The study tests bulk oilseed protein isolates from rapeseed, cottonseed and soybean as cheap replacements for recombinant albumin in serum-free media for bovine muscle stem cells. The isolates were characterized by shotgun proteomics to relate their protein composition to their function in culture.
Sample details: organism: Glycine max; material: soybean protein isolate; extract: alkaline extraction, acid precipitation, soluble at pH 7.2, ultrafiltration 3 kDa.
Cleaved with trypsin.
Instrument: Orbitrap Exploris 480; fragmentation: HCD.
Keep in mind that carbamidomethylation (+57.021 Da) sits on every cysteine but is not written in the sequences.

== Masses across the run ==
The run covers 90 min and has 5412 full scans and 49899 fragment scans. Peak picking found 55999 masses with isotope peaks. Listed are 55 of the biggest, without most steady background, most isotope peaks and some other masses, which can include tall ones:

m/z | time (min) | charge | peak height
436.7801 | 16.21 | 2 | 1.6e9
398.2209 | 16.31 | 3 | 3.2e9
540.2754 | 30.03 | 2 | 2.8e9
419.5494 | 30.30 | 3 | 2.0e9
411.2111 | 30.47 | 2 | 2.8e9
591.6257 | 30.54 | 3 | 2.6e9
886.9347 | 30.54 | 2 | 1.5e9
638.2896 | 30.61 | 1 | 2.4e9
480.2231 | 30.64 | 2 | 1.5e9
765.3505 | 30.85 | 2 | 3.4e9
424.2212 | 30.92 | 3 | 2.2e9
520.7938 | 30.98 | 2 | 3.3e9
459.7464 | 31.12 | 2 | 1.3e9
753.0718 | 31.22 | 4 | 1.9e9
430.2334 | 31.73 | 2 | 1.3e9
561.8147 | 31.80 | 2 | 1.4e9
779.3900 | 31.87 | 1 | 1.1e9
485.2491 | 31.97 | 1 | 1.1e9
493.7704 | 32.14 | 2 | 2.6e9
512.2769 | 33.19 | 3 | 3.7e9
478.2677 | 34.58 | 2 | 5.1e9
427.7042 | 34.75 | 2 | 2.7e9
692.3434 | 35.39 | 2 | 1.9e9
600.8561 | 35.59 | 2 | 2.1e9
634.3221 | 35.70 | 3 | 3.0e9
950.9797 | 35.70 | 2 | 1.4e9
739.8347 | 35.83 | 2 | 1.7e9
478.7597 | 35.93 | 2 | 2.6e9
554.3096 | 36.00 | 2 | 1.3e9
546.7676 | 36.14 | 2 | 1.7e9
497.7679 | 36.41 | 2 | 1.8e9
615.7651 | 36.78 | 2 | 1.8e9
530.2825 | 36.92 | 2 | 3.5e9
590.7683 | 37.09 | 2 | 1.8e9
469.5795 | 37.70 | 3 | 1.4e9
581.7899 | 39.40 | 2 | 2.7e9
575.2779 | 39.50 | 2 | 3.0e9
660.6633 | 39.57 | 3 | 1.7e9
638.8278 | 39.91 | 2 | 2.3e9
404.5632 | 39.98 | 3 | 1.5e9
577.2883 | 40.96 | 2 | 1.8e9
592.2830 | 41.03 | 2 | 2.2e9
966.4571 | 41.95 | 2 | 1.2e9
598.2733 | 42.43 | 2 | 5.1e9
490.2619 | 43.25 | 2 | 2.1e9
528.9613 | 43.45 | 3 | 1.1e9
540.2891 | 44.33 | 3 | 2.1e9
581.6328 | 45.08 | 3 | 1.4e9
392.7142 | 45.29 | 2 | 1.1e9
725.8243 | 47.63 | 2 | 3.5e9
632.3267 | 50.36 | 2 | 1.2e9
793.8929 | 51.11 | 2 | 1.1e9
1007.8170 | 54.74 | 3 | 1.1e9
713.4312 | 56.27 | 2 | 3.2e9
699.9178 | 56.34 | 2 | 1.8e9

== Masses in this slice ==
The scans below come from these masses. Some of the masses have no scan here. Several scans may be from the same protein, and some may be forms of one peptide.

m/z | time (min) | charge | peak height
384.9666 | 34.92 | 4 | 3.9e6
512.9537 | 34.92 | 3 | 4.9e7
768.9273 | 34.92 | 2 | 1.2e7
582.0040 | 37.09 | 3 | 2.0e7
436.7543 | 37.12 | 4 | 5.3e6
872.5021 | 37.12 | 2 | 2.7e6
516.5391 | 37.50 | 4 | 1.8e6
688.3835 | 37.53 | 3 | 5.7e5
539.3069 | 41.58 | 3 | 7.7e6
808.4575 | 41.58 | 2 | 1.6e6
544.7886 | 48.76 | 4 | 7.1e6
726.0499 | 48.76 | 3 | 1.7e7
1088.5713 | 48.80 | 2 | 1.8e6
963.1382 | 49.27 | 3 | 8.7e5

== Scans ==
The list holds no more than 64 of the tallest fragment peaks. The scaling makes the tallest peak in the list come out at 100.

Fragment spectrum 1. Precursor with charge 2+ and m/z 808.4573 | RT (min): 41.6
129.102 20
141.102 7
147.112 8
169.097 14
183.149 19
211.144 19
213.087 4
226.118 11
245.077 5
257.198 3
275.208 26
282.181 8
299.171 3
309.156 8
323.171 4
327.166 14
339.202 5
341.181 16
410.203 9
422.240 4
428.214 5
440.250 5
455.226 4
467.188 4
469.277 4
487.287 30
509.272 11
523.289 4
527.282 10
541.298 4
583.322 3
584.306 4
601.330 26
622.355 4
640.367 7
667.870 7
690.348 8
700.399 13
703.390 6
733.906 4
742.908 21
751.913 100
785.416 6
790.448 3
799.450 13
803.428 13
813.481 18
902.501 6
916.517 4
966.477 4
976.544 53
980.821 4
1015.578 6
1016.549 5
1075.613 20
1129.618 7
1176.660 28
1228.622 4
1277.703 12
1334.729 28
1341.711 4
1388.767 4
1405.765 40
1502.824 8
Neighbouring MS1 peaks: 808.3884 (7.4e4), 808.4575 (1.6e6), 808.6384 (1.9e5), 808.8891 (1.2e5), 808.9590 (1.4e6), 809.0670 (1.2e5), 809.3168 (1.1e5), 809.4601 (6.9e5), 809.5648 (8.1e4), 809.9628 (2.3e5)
Peptide: IPAGTTVYLVNPDKK [0.99]
From: Cupin type-1 domain-containing protein (GLYMA_10G246500, A0A0R0HYM3)
Marked peaks:
129.102 20 y1-H2O
141.102 7 internal-PA-CO
147.112 8 y1
169.097 14 internal-PA
183.149 19 a2
211.144 19 b2
213.087 4 internal-PD
226.118 11 internal-PAG
245.077 5 unassigned
257.198 3 y2-H2O
275.208 26 y2
282.181 8 b3
299.171 3 unassigned
309.156 8 unassigned
323.171 4 unassigned
327.166 14 internal-PAGT
339.202 5 b4
341.181 16 internal-PDK
410.203 9 unassigned
422.240 4 b5-H2O
428.214 5 internal-PAGTT
440.250 5 b5
455.226 4 internal-NPDK
467.188 4 unassigned
469.277 4 y4-H2O
487.287 30 y4
509.272 11 unassigned
523.289 4 b6-H2O
527.282 10 internal-PAGTTV
541.298 4 b6
583.322 3 y5-H2O
584.306 4 y5-NH3
601.330 26 y5
622.355 4 b7-H2O
640.367 7 b7
667.870 7 y12(2+)
690.348 8 unassigned
700.399 13 y6
703.390 6 y13(2+)
733.906 4 unassigned
742.908 21 y14-H2O(2+)
751.913 100 y14(2+)
785.416 6 b8-H2O
790.448 3 unassigned
799.450 13 precursor-H2O(2+)
803.428 13 b8
813.481 18 y7
902.501 6 unassigned
916.517 4 b9
966.477 4 unassigned
976.544 53 y8
980.821 4 unassigned
1015.578 6 b10
1016.549 5 unassigned
1075.613 20 y9
1129.618 7 b11
1176.660 28 y10
1228.622 4 unassigned
1277.703 12 y11
1334.729 28 y12
1341.711 4 b13
1388.767 4 unassigned
1405.765 40 y13
1502.824 8 y14

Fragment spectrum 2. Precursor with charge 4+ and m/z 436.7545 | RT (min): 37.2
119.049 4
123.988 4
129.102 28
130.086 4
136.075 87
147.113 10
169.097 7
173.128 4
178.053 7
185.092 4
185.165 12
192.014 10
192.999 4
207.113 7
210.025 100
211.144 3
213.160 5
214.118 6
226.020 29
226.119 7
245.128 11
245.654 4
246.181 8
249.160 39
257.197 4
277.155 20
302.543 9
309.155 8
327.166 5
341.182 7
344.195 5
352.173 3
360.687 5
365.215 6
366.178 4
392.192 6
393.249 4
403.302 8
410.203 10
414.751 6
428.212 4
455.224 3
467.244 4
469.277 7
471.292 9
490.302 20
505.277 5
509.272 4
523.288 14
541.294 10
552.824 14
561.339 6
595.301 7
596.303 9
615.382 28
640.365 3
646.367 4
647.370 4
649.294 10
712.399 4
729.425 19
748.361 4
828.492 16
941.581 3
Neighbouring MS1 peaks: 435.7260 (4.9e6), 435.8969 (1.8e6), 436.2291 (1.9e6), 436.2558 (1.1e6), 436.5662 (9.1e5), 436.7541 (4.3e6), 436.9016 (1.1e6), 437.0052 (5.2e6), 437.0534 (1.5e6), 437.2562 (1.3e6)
Compared with scan 1, the neutral mass is about 128.09 Da heavier. The peaks in common include scan 1's b2, b6, b7 and y1. Shifted by that mass: scan 1's y2 to 403.302 (y3 here), y4 to 615.382 (y5 here), y5 to 729.425 (y6 here), y6 to 828.492 (y7 here), y7 to 941.581 (y8 here).
Peptide: IPAGTTVYLVNPDKKK [0.99]
From: Cupin type-1 domain-containing protein (GLYMA_10G246500, A0A0R0HYM3)
Marked peaks:
119.049 4 unassigned
123.988 4 unassigned
129.102 28 y1-H2O
130.086 4 y1-NH3
136.075 87 Imm-Y
147.113 10 y1
169.097 7 unassigned
173.128 4 unassigned
178.053 7 unassigned
185.092 4 unassigned
185.165 12 unassigned
192.014 10 unassigned
192.999 4 unassigned
207.113 7 unassigned
210.025 100 unassigned
211.144 3 b2
213.160 5 unassigned
214.118 6 unassigned
226.020 29 unassigned
226.119 7 internal-PAG
245.128 11 unassigned
245.654 4 unassigned
246.181 8 unassigned
249.160 39 unassigned
257.197 4 y2-H2O
277.155 20 unassigned
302.543 9 unassigned
309.155 8 unassigned
327.166 5 internal-PAGT
341.182 7 internal-PDK
344.195 5 unassigned
352.173 3 unassigned
360.687 5 unassigned
365.215 6 y6(2+)
366.178 4 unassigned
392.192 6 unassigned
393.249 4 unassigned
403.302 8 y3
410.203 10 unassigned
414.751 6 y7(2+)
428.212 4 internal-PAGTT
455.224 3 internal-NPDK
467.244 4 unassigned
469.277 7 y12(3+)
471.292 9 y8(2+)
490.302 20 unassigned
505.277 5 unassigned
509.272 4 unassigned
523.288 14 b6-H2O
541.294 10 b6
552.824 14 y9(2+)
561.339 6 unassigned
595.301 7 unassigned
596.303 9 unassigned
615.382 28 y5
640.365 3 b7
646.367 4 unassigned
647.370 4 unassigned
649.294 10 unassigned
712.399 4 y6-NH3
729.425 19 y6
748.361 4 unassigned
828.492 16 y7
941.581 3 y8

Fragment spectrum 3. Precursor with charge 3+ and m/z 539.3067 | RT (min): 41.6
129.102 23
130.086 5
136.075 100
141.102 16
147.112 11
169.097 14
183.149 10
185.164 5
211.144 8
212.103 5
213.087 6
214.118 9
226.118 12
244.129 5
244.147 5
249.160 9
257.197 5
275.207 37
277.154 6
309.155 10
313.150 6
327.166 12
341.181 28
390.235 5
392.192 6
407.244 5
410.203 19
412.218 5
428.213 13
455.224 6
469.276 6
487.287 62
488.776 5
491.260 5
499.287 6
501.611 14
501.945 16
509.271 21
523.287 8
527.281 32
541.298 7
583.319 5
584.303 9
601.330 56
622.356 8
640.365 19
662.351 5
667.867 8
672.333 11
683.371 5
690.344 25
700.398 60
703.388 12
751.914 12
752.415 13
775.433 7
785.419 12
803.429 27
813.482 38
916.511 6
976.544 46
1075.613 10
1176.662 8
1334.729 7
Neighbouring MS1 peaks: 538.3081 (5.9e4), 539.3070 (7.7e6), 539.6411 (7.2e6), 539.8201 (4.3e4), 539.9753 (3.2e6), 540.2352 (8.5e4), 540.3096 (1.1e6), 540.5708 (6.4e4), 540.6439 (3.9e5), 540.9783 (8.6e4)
Same neutral mass as scan 1, in a different charge state and at about the same time. Recurring here: that scan's y7, y8, y9, y10, y12, y12(2+), y13(2+) and y14(2+).
Peptide: IPAGTTVYLVNPDKK [0.99]
From: Cupin type-1 domain-containing protein (GLYMA_10G246500, A0A0R0HYM3)
Marked peaks:
129.102 23 y1-H2O
130.086 5 y1-NH3
136.075 100 Imm-Y
141.102 16 internal-PA-CO
147.112 11 y1
169.097 14 internal-PA
183.149 10 a2
185.164 5 unassigned
211.144 8 b2
212.103 5 internal-NP
213.087 6 internal-PD
214.118 9 internal-VN
226.118 12 internal-PAG
244.129 5 internal-DK
244.147 5 y4(2+)
249.160 9 internal-YL-CO
257.197 5 y2-H2O
275.207 37 y2
277.154 6 internal-YL
309.155 10 unassigned
313.150 6 unassigned
327.166 12 internal-PAGT
341.181 28 internal-PDK
390.235 5 y3
392.192 6 unassigned
407.244 5 y7(2+)
410.203 19 unassigned
412.218 5 unassigned
428.213 13 internal-PAGTT
455.224 6 internal-NPDK
469.276 6 y4-H2O
487.287 62 y4
488.776 5 y8(2+)
491.260 5 unassigned
499.287 6 unassigned
501.611 14 y14(3+)
501.945 16 y14(3+)+i
509.271 21 unassigned
523.287 8 b6-H2O
527.281 32 internal-PAGTTV
541.298 7 b6
583.319 5 y5-H2O
584.303 9 y5-NH3
601.330 56 y5
622.356 8 b7-H2O
640.365 19 b7
662.351 5 unassigned
667.867 8 y12(2+)
672.333 11 unassigned
683.371 5 y6-NH3
690.344 25 unassigned
700.398 60 y6
703.388 12 y13(2+)
751.914 12 y14(2+)
752.415 13 y14(2+)+i
775.433 7 a8
785.419 12 b8-H2O
803.429 27 b8
813.482 38 y7
916.511 6 b9
976.544 46 y8
1075.613 10 y9
1176.662 8 y10
1334.729 7 y12

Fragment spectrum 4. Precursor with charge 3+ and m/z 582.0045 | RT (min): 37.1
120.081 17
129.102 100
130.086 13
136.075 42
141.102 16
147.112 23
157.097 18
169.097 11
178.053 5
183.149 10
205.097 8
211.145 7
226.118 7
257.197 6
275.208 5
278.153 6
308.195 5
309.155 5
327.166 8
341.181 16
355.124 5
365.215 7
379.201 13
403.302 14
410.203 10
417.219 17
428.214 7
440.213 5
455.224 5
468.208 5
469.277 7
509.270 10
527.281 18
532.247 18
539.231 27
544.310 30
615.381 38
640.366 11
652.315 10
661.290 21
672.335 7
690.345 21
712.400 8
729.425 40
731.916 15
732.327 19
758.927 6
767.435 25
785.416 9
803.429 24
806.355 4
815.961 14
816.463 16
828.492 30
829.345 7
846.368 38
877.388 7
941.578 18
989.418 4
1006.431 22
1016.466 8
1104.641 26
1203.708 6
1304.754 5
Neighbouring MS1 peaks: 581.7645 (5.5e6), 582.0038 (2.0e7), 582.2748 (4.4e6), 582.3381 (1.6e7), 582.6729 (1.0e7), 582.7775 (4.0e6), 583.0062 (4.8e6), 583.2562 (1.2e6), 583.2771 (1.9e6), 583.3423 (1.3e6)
Same neutral mass as scan 2, in a different charge state and at about the same time. The peaks in common include that scan's b7, y1, y3, y5, y6, y6(2+), y7 and y8.
Peptide: IPAGTTVYLVNPDKKK [0.99]
From: Cupin type-1 domain-containing protein (GLYMA_10G246500, A0A0R0HYM3)
Marked peaks:
120.081 17 unassigned
129.102 100 y1-H2O
130.086 13 y1-NH3
136.075 42 Imm-Y
141.102 16 internal-PA-CO
147.112 23 y1
157.097 18 unassigned
169.097 11 internal-PA
178.053 5 unassigned
183.149 10 a2
205.097 8 unassigned
211.145 7 b2
226.118 7 internal-PAG
257.197 6 y2-H2O
275.208 5 y2
278.153 6 unassigned
308.195 5 y5(2+)
309.155 5 unassigned
327.166 8 internal-PAGT
341.181 16 internal-PDK
355.124 5 unassigned
365.215 7 y6(2+)
379.201 13 unassigned
403.302 14 y3
410.203 10 unassigned
417.219 17 unassigned
428.214 7 internal-PAGTT
440.213 5 unassigned
455.224 5 internal-NPDK
468.208 5 unassigned
469.277 7 internal-PDKK
509.270 10 unassigned
527.281 18 internal-PAGTTV
532.247 18 unassigned
539.231 27 unassigned
544.310 30 y9-NH3(2+)
615.381 38 y5
640.366 11 b7
652.315 10 unassigned
661.290 21 unassigned
672.335 7 unassigned
690.345 21 unassigned
712.400 8 y6-NH3
729.425 40 y6
731.916 15 y13(2+)
732.327 19 unassigned
758.927 6 y14-NH3(2+)
767.435 25 y14(2+)
785.416 9 b8-H2O
803.429 24 b8
806.355 4 unassigned
815.961 14 y15(2+)
816.463 16 y15(2+)+i
828.492 30 y7
829.345 7 unassigned
846.368 38 unassigned
877.388 7 unassigned
941.578 18 y8
989.418 4 unassigned
1006.431 22 unassigned
1016.466 8 unassigned
1104.641 26 y9
1203.708 6 y10
1304.754 5 y11

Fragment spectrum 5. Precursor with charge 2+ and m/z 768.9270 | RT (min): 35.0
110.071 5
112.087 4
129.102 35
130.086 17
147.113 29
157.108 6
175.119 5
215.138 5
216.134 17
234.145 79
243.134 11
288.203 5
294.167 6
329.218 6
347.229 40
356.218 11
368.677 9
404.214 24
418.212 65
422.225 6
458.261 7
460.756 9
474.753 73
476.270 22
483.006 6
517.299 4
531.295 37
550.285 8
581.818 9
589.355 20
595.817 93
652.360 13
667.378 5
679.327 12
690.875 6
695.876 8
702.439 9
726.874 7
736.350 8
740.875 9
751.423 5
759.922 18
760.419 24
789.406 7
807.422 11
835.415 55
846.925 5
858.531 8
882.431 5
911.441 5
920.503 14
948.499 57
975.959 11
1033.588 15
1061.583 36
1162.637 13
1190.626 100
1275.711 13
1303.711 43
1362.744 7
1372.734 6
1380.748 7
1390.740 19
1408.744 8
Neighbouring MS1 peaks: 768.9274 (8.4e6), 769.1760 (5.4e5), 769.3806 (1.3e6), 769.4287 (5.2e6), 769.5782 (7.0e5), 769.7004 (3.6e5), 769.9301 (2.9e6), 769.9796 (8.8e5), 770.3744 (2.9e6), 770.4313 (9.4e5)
Peptide: RHQQEGVILELSK [0.99]
From: Cupin type-1 domain-containing protein (GLYMA_10G246500, A0A0R0HYM3)
Marked peaks:
110.071 5 Imm-H
112.087 4 Imm-R-NH3
129.102 35 y1-H2O
130.086 17 y1-NH3
147.113 29 y1
157.108 6 unassigned
175.119 5 unassigned
215.138 5 internal-LE-CO
216.134 17 y2-H2O
234.145 79 y2
243.134 11 internal-LE
288.203 5 unassigned
294.167 6 b2
329.218 6 y3-H2O
347.229 40 y3
356.218 11 internal-ILE
368.677 9 b6(2+)
404.214 24 b3-H2O
418.212 65 b7(2+)
422.225 6 b3
458.261 7 y4-H2O
460.756 9 unassigned
474.753 73 b8(2+)
476.270 22 y4
483.006 6 unassigned
517.299 4 unassigned
531.295 37 b9(2+)
550.285 8 b4
581.818 9 unassigned
589.355 20 y5
595.817 93 b10(2+)
652.360 13 b11(2+)
667.378 5 unassigned
679.327 12 b5
690.875 6 y12(2+)
695.876 8 b12(2+)
702.439 9 y6
726.874 7 unassigned
736.350 8 b6
740.875 9 unassigned
751.423 5 unassigned
759.922 18 precursor-H2O(2+)
760.419 24 precursor-NH3(2+)
789.406 7 unassigned
807.422 11 a7
835.415 55 b7
846.925 5 unassigned
858.531 8 y8
882.431 5 unassigned
911.441 5 unassigned
920.503 14 a8
948.499 57 b8
975.959 11 unassigned
1033.588 15 a9
1061.583 36 b9
1162.637 13 a10
1190.626 100 b10
1275.711 13 a11
1303.711 43 b11
1362.744 7 y12-H2O
1372.734 6 b12-H2O
1380.748 7 y12
1390.740 19 b12
1408.744 8 unassigned

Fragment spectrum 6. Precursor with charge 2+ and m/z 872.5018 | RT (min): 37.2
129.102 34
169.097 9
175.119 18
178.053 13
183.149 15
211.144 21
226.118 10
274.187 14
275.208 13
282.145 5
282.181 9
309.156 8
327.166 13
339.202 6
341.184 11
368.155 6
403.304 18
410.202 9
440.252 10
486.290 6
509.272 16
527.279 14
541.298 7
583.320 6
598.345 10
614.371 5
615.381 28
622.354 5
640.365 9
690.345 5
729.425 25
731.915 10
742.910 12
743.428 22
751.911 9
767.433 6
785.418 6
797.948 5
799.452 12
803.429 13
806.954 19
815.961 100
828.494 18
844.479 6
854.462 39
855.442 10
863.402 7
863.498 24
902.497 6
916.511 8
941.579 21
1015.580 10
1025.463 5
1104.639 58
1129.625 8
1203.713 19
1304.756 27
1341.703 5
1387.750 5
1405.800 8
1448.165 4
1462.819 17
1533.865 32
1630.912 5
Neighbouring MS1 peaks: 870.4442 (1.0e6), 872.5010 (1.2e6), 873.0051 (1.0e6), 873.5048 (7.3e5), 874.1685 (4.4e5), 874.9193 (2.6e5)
Same neutral mass as scan 2, at another charge and at about the same time. Shared peaks include scan 2's b2, b6, b7, y3, y5, y6, y7 and y8.
Peptide: IPAGTTVYLVNPDKKK [0.99]
From: Cupin type-1 domain-containing protein (GLYMA_10G246500, A0A0R0HYM3)
Marked peaks:
129.102 34 y1-H2O
169.097 9 internal-PA
175.119 18 unassigned
178.053 13 unassigned
183.149 15 a2
211.144 21 b2
226.118 10 internal-PAG
274.187 14 unassigned
275.208 13 y2
282.145 5 unassigned
282.181 9 b3
309.156 8 unassigned
327.166 13 internal-PAGT
339.202 6 b4
341.184 11 internal-PDK
368.155 6 unassigned
403.304 18 y3
410.202 9 unassigned
440.252 10 b5
486.290 6 unassigned
509.272 16 unassigned
527.279 14 internal-PAGTTV
541.298 7 b6
583.320 6 unassigned
598.345 10 unassigned
614.371 5 unassigned
615.381 28 y5
622.354 5 b7-H2O
640.365 9 b7
690.345 5 unassigned
729.425 25 y6
731.915 10 y13(2+)
742.910 12 unassigned
743.428 22 unassigned
751.911 9 unassigned
767.433 6 y14(2+)
785.418 6 b8-H2O
797.948 5 unassigned
799.452 12 b15(2+)
803.429 13 b8
806.954 19 y15-H2O(2+)
815.961 100 y15(2+)
828.494 18 y7
844.479 6 unassigned
854.462 39 unassigned
855.442 10 unassigned
863.402 7 unassigned
863.498 24 precursor-H2O(2+)
902.497 6 unassigned
916.511 8 b9
941.579 21 y8
1015.580 10 b10
1025.463 5 unassigned
1104.639 58 y9
1129.625 8 b11
1203.713 19 y10
1304.756 27 y11
1341.703 5 b13
1387.750 5 unassigned
1405.800 8 y12
1448.165 4 unassigned
1462.819 17 y13
1533.865 32 y14
1630.912 5 y15

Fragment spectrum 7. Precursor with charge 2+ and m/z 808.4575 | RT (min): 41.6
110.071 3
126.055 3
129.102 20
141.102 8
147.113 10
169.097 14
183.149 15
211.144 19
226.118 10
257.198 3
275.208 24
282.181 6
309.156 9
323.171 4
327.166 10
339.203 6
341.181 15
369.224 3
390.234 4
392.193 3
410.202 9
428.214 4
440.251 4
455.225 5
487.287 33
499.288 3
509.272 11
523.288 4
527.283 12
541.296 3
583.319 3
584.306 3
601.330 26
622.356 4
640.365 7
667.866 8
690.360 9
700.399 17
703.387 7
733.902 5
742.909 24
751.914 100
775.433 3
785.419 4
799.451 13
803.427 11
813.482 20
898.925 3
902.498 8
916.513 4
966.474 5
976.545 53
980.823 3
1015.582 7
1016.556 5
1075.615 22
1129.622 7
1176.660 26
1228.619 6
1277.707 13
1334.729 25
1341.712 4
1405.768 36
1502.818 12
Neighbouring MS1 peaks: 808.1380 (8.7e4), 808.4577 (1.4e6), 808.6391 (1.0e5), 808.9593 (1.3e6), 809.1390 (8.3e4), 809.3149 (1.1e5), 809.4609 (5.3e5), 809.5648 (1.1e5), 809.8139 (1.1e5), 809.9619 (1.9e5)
Same precursor as scan 1 and at about the same time. Shared peaks include scan 1's y10, y11, y12, y12(2+), y13, y13(2+), y14 and y14(2+).
Peptide: IPAGTTVYLVNPDKK [0.99]
From: Cupin type-1 domain-containing protein (GLYMA_10G246500, A0A0R0HYM3)
Marked peaks:
110.071 3 unassigned
126.055 3 unassigned
129.102 20 y1-H2O
141.102 8 internal-PA-CO
147.113 10 y1
169.097 14 internal-PA
183.149 15 a2
211.144 19 b2
226.118 10 internal-PAG
257.198 3 y2-H2O
275.208 24 y2
282.181 6 b3
309.156 9 unassigned
323.171 4 unassigned
327.166 10 internal-PAGT
339.203 6 b4
341.181 15 internal-PDK
369.224 3 unassigned
390.234 4 y3
392.193 3 unassigned
410.202 9 unassigned
428.214 4 internal-PAGTT
440.251 4 b5
455.225 5 internal-NPDK
487.287 33 y4
499.288 3 unassigned
509.272 11 unassigned
523.288 4 b6-H2O
527.283 12 internal-PAGTTV
541.296 3 b6
583.319 3 y5-H2O
584.306 3 y5-NH3
601.330 26 y5
622.356 4 b7-H2O
640.365 7 b7
667.866 8 y12(2+)
690.360 9 unassigned
700.399 17 y6
703.387 7 y13(2+)
733.902 5 unassigned
742.909 24 y14-H2O(2+)
751.914 100 y14(2+)
775.433 3 a8
785.419 4 b8-H2O
799.451 13 precursor-H2O(2+)
803.427 11 b8
813.482 20 y7
898.925 3 unassigned
902.498 8 unassigned
916.513 4 b9
966.474 5 unassigned
976.545 53 y8
980.823 3 unassigned
1015.582 7 b10
1016.556 5 unassigned
1075.615 22 y9
1129.622 7 b11
1176.660 26 y10
1228.619 6 unassigned
1277.707 13 y11
1334.729 25 y12
1341.712 4 b13
1405.768 36 y13
1502.818 12 y14

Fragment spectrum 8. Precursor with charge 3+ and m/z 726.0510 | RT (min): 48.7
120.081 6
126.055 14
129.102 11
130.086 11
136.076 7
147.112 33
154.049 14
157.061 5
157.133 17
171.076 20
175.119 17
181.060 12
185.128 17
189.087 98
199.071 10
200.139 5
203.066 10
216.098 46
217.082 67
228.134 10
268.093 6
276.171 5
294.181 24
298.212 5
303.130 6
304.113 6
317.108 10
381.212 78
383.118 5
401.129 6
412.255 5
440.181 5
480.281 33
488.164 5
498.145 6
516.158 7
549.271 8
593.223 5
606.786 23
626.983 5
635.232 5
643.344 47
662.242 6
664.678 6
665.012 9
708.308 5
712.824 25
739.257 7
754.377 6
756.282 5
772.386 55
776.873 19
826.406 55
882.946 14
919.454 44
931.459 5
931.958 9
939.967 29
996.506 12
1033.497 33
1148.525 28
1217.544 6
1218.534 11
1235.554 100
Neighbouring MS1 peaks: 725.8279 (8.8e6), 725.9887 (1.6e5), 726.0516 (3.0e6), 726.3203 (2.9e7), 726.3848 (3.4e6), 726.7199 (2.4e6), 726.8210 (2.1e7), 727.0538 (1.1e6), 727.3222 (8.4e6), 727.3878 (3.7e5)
Peptide: ALINLVKPDDRDPYYLDR [0.99]
From: Cupin type-1 domain-containing protein (GLYMA_10G246500, A0A0R0HYM3)
Marked peaks:
120.081 6 unassigned
126.055 14 unassigned
129.102 11 unassigned
130.086 11 unassigned
136.076 7 Imm-Y
147.112 33 unassigned
154.049 14 unassigned
157.061 5 unassigned
157.133 17 a2
171.076 20 unassigned
175.119 17 y1
181.060 12 unassigned
185.128 17 b2
189.087 98 unassigned
199.071 10 unassigned
200.139 5 unassigned
203.066 10 unassigned
216.098 46 unassigned
217.082 67 unassigned
228.134 10 unassigned
268.093 6 unassigned
276.171 5 unassigned
294.181 24 unassigned
298.212 5 b3
303.130 6 unassigned
304.113 6 unassigned
317.108 10 unassigned
381.212 78 unassigned
383.118 5 unassigned
401.129 6 unassigned
412.255 5 b4
440.181 5 unassigned
480.281 33 unassigned
488.164 5 unassigned
498.145 6 unassigned
516.158 7 unassigned
549.271 8 y8(2+)
593.223 5 unassigned
606.786 23 y9(2+)
626.983 5 y15(3+)
635.232 5 unassigned
643.344 47 unassigned
662.242 6 unassigned
664.678 6 y16(3+)
665.012 9 y16(3+)+i
708.308 5 unassigned
712.824 25 y11(2+)
739.257 7 unassigned
754.377 6 unassigned
756.282 5 unassigned
772.386 55 unassigned
776.873 19 y12(2+)
826.406 55 y6
882.946 14 y14(2+)
919.454 44 unassigned
931.459 5 y15-NH3(2+)
931.958 9 y15-NH3(2+)+i
939.967 29 y15(2+)
996.506 12 y16(2+)
1033.497 33 unassigned
1148.525 28 unassigned
1217.544 6 unassigned
1218.534 11 unassigned
1235.554 100 unassigned
Likely interfering peptide: SQSDNFEYVSFK/2 at m/z 725.83, with y1 147.112, b2 216.098, y2 294.181, b3 303.130, y3 381.212, y4 480.281, y5 643.344, y6 772.386, y7 919.454, y8 1033.497, y9 1148.525, y10 1235.554

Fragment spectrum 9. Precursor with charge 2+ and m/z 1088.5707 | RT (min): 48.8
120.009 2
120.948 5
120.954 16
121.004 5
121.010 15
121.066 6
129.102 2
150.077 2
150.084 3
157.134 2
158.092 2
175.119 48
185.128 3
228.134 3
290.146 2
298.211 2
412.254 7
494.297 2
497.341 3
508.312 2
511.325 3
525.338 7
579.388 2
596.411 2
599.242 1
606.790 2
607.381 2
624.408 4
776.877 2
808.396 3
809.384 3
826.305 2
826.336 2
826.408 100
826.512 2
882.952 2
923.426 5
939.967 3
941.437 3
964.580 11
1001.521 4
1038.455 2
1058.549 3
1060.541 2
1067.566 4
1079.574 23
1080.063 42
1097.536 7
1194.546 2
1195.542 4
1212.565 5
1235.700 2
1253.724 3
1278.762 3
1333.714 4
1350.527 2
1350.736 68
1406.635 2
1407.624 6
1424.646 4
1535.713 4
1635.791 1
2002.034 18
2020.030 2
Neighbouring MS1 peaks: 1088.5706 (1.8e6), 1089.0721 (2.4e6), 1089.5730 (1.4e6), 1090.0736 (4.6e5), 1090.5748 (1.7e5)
The same neutral mass as scan 8, at another charge and at about the same time. Recurring here: that scan's b3, b4, y1, y6, y9(2+), y12(2+), y14(2+) and y15(2+).
Peptide: ALINLVKPDDRDPYYLDR [0.99]
From: Cupin type-1 domain-containing protein (GLYMA_10G246500, A0A0R0HYM3)
Marked peaks:
120.009 2 unassigned
120.948 5 unassigned
120.954 16 unassigned
121.004 5 unassigned
121.010 15 unassigned
121.066 6 unassigned
129.102 2 unassigned
150.077 2 unassigned
150.084 3 unassigned
157.134 2 a2
158.092 2 y1-NH3
175.119 48 y1
185.128 3 b2
228.134 3 internal-IN
290.146 2 y2
298.211 2 b3
412.254 7 b4
494.297 2 unassigned
497.341 3 a5
508.312 2 b5-NH3
511.325 3 unassigned
525.338 7 b5
579.388 2 unassigned
596.411 2 a6
599.242 1 internal-PDDRD
606.790 2 y9(2+)
607.381 2 b6-NH3
624.408 4 b6
776.877 2 y12(2+)
808.396 3 y6-H2O
809.384 3 y6-NH3
826.305 2 unassigned
826.336 2 unassigned
826.408 100 y6
826.512 2 unassigned
882.952 2 y14(2+)
923.426 5 y7-H2O
939.967 3 y15(2+)
941.437 3 y7
964.580 11 b9
1001.521 4 b17(2+)
1038.455 2 unassigned
1058.549 3 unassigned
1060.541 2 unassigned
1067.566 4 unassigned
1079.574 23 precursor-H2O(2+)
1080.063 42 precursor-NH3(2+)
1097.536 7 y8
1194.546 2 y9-H2O
1195.542 4 y9-NH3
1212.565 5 y9
1235.700 2 b11
1253.724 3 unassigned
1278.762 3 unassigned
1333.714 4 b12-NH3
1350.527 2 unassigned
1350.736 68 b12
1406.635 2 y11-H2O
1407.624 6 y11-NH3
1424.646 4 y11
1535.713 4 y12-NH3
1635.791 1 unassigned
2002.034 18 b17
2020.030 2 unassigned

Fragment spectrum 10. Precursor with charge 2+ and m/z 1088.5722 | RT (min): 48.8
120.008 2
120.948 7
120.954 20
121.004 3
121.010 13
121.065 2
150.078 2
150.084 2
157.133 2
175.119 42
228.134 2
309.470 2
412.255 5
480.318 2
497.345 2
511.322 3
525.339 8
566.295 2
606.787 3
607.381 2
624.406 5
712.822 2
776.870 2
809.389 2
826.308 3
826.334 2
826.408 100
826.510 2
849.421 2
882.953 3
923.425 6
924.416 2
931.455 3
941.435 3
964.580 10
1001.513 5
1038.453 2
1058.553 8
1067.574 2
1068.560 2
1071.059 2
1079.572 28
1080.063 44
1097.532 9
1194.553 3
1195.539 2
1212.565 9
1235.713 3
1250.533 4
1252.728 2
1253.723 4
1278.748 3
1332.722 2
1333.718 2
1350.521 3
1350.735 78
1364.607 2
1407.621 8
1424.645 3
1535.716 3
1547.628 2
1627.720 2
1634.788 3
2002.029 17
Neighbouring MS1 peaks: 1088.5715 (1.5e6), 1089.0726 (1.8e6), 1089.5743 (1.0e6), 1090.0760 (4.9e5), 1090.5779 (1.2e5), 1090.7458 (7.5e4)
The same neutral mass as scan 8, at another charge and at about the same time. The peaks in common include scan 8's b4, y1, y6, y9(2+), y11(2+), y12(2+) and y14(2+).
Peptide: ALINLVKPDDRDPYYLDR [0.99]
From: Cupin type-1 domain-containing protein (GLYMA_10G246500, A0A0R0HYM3)
Marked peaks:
120.008 2 unassigned
120.948 7 unassigned
120.954 20 unassigned
121.004 3 unassigned
121.010 13 unassigned
121.065 2 unassigned
150.078 2 unassigned
150.084 2 unassigned
157.133 2 a2
175.119 42 y1
228.134 2 internal-IN
309.470 2 unassigned
412.255 5 b4
480.318 2 unassigned
497.345 2 a5
511.322 3 unassigned
525.339 8 b5
566.295 2 y4
606.787 3 y9(2+)
607.381 2 b6-NH3
624.406 5 b6
712.822 2 y11(2+)
776.870 2 y12(2+)
809.389 2 y6-NH3
826.308 3 unassigned
826.334 2 unassigned
826.408 100 y6
826.510 2 unassigned
849.421 2 unassigned
882.953 3 y14(2+)
923.425 6 y7-H2O
924.416 2 y7-NH3
931.455 3 y15-NH3(2+)
941.435 3 y7
964.580 10 b9
1001.513 5 b17(2+)
1038.453 2 unassigned
1058.553 8 unassigned
1067.574 2 unassigned
1068.560 2 unassigned
1071.059 2 unassigned
1079.572 28 precursor-H2O(2+)
1080.063 44 precursor-NH3(2+)
1097.532 9 y8
1194.553 3 y9-H2O
1195.539 2 y9-NH3
1212.565 9 y9
1235.713 3 b11
1250.533 4 unassigned
1252.728 2 unassigned
1253.723 4 unassigned
1278.748 3 unassigned
1332.722 2 b12-H2O
1333.718 2 b12-NH3
1350.521 3 unassigned
1350.735 78 b12
1364.607 2 unassigned
1407.621 8 y11-NH3
1424.645 3 y11
1535.716 3 y12-NH3
1547.628 2 unassigned
1627.720 2 unassigned
1634.788 3 y13-NH3
2002.029 17 b17

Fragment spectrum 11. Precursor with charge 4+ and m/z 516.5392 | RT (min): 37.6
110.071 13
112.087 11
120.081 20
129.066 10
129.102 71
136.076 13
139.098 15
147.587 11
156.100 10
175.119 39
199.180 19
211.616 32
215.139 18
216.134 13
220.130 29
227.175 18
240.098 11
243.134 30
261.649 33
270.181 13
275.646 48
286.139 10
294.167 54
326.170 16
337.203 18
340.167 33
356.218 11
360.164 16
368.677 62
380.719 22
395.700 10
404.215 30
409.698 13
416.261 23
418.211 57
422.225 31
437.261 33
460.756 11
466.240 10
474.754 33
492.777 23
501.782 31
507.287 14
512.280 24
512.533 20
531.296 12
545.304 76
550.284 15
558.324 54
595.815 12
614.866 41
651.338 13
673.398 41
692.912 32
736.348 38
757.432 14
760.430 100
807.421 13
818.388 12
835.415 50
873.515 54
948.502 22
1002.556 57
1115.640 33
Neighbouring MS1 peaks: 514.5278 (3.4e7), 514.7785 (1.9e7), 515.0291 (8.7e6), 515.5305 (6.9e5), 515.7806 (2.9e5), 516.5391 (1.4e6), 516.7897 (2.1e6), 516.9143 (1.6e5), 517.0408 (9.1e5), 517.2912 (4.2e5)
Compared with scan 5, this peptide measures about 526.29 Da heavier. The peaks in common include that scan's b6, b6(2+), b7, b7(2+), b8, b8(2+), b9(2+) and b10(2+). Shifted by that mass: scan 5's y1 to 673.398 (y5 here), y2 to 760.430 (y6 here), y3 to 873.515 (y7 here), y4 to 1002.556 (y8 here), y5 to 1115.640 (y9 here).
Peptide: RHQQEGVILELSKEQIR [0.99]
From: Cupin type-1 domain-containing protein (GLYMA_10G246500, A0A0R0HYM3)
Marked peaks:
110.071 13 Imm-H
112.087 11 Imm-R-NH3
120.081 20 unassigned
129.066 10 unassigned
129.102 71 unassigned
136.076 13 unassigned
139.098 15 unassigned
147.587 11 b2(2+)
156.100 10 unassigned
175.119 39 y1
199.180 19 internal-IL-CO
211.616 32 b3(2+)
215.139 18 internal-LE-CO
216.134 13 internal-SK
220.130 29 unassigned
227.175 18 internal-IL
240.098 11 unassigned
243.134 30 internal-LE
261.649 33 unassigned
270.181 13 internal-GVI
275.646 48 b4(2+)
286.139 10 internal-EGV
294.167 54 b2
326.170 16 unassigned
337.203 18 y5(2+)
340.167 33 b5(2+)
356.218 11 internal-ILE
360.164 16 b6-NH3(2+)
368.677 62 b6(2+)
380.719 22 y6(2+)
395.700 10 unassigned
404.215 30 b3-H2O
409.698 13 b7-NH3(2+)
416.261 23 y3
418.211 57 b7(2+)
422.225 31 b3
437.261 33 y7(2+)
460.756 11 unassigned
466.240 10 b8-NH3(2+)
474.754 33 b8(2+)
492.777 23 y8-H2O(2+)
501.782 31 y8(2+)
507.287 14 unassigned
512.280 24 precursor-NH3(4+)
512.533 20 precursor-NH3(4+)+i
531.296 12 b9(2+)
545.304 76 y4
550.284 15 b4
558.324 54 y9(2+)
595.815 12 b10(2+)
614.866 41 y10(2+)
651.338 13 unassigned
673.398 41 y5
692.912 32 y12(2+)
736.348 38 b6
757.432 14 y13(2+)
760.430 100 y6
807.421 13 a7
818.388 12 b7-NH3
835.415 50 b7
873.515 54 y7
948.502 22 b8
1002.556 57 y8
1115.640 33 y9

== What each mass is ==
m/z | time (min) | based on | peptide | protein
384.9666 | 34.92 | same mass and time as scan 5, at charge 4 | RHQQEGVILELSK | Cupin type-1 domain-containing protein (A0A0R0HYM3)
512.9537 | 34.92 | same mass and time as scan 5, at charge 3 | RHQQEGVILELSK | Cupin type-1 domain-containing protein (A0A0R0HYM3)
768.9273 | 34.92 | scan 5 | RHQQEGVILELSK | Cupin type-1 domain-containing protein (A0A0R0HYM3)
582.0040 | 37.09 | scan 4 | IPAGTTVYLVNPDKKK | Cupin type-1 domain-containing protein (A0A0R0HYM3)
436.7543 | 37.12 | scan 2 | IPAGTTVYLVNPDKKK | Cupin type-1 domain-containing protein (A0A0R0HYM3)
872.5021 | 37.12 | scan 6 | IPAGTTVYLVNPDKKK | Cupin type-1 domain-containing protein (A0A0R0HYM3)
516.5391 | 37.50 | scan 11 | RHQQEGVILELSKEQIR | Cupin type-1 domain-containing protein (A0A0R0HYM3)
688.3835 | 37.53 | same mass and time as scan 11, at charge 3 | RHQQEGVILELSKEQIR | Cupin type-1 domain-containing protein (A0A0R0HYM3)
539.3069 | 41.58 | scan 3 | IPAGTTVYLVNPDKK | Cupin type-1 domain-containing protein (A0A0R0HYM3)
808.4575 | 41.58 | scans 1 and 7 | IPAGTTVYLVNPDKK | Cupin type-1 domain-containing protein (A0A0R0HYM3)
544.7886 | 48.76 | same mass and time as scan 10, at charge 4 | ALINLVKPDDRDPYYLDR | Cupin type-1 domain-containing protein (A0A0R0HYM3)
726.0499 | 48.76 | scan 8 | ALINLVKPDDRDPYYLDR | Cupin type-1 domain-containing protein (A0A0R0HYM3)
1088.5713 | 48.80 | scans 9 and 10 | ALINLVKPDDRDPYYLDR | Cupin type-1 domain-containing protein (A0A0R0HYM3)
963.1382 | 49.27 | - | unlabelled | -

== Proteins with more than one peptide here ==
- Scans 1, 2, 3, 4, 5, 6, 7, 8, 9, 10 and 11: 5 peptides of Cupin type-1 domain-containing protein (GLYMA_10G246500, A0A0R0HYM3). These scans cover residues 261-278, 284-299 and 361-377 of its 596 residues.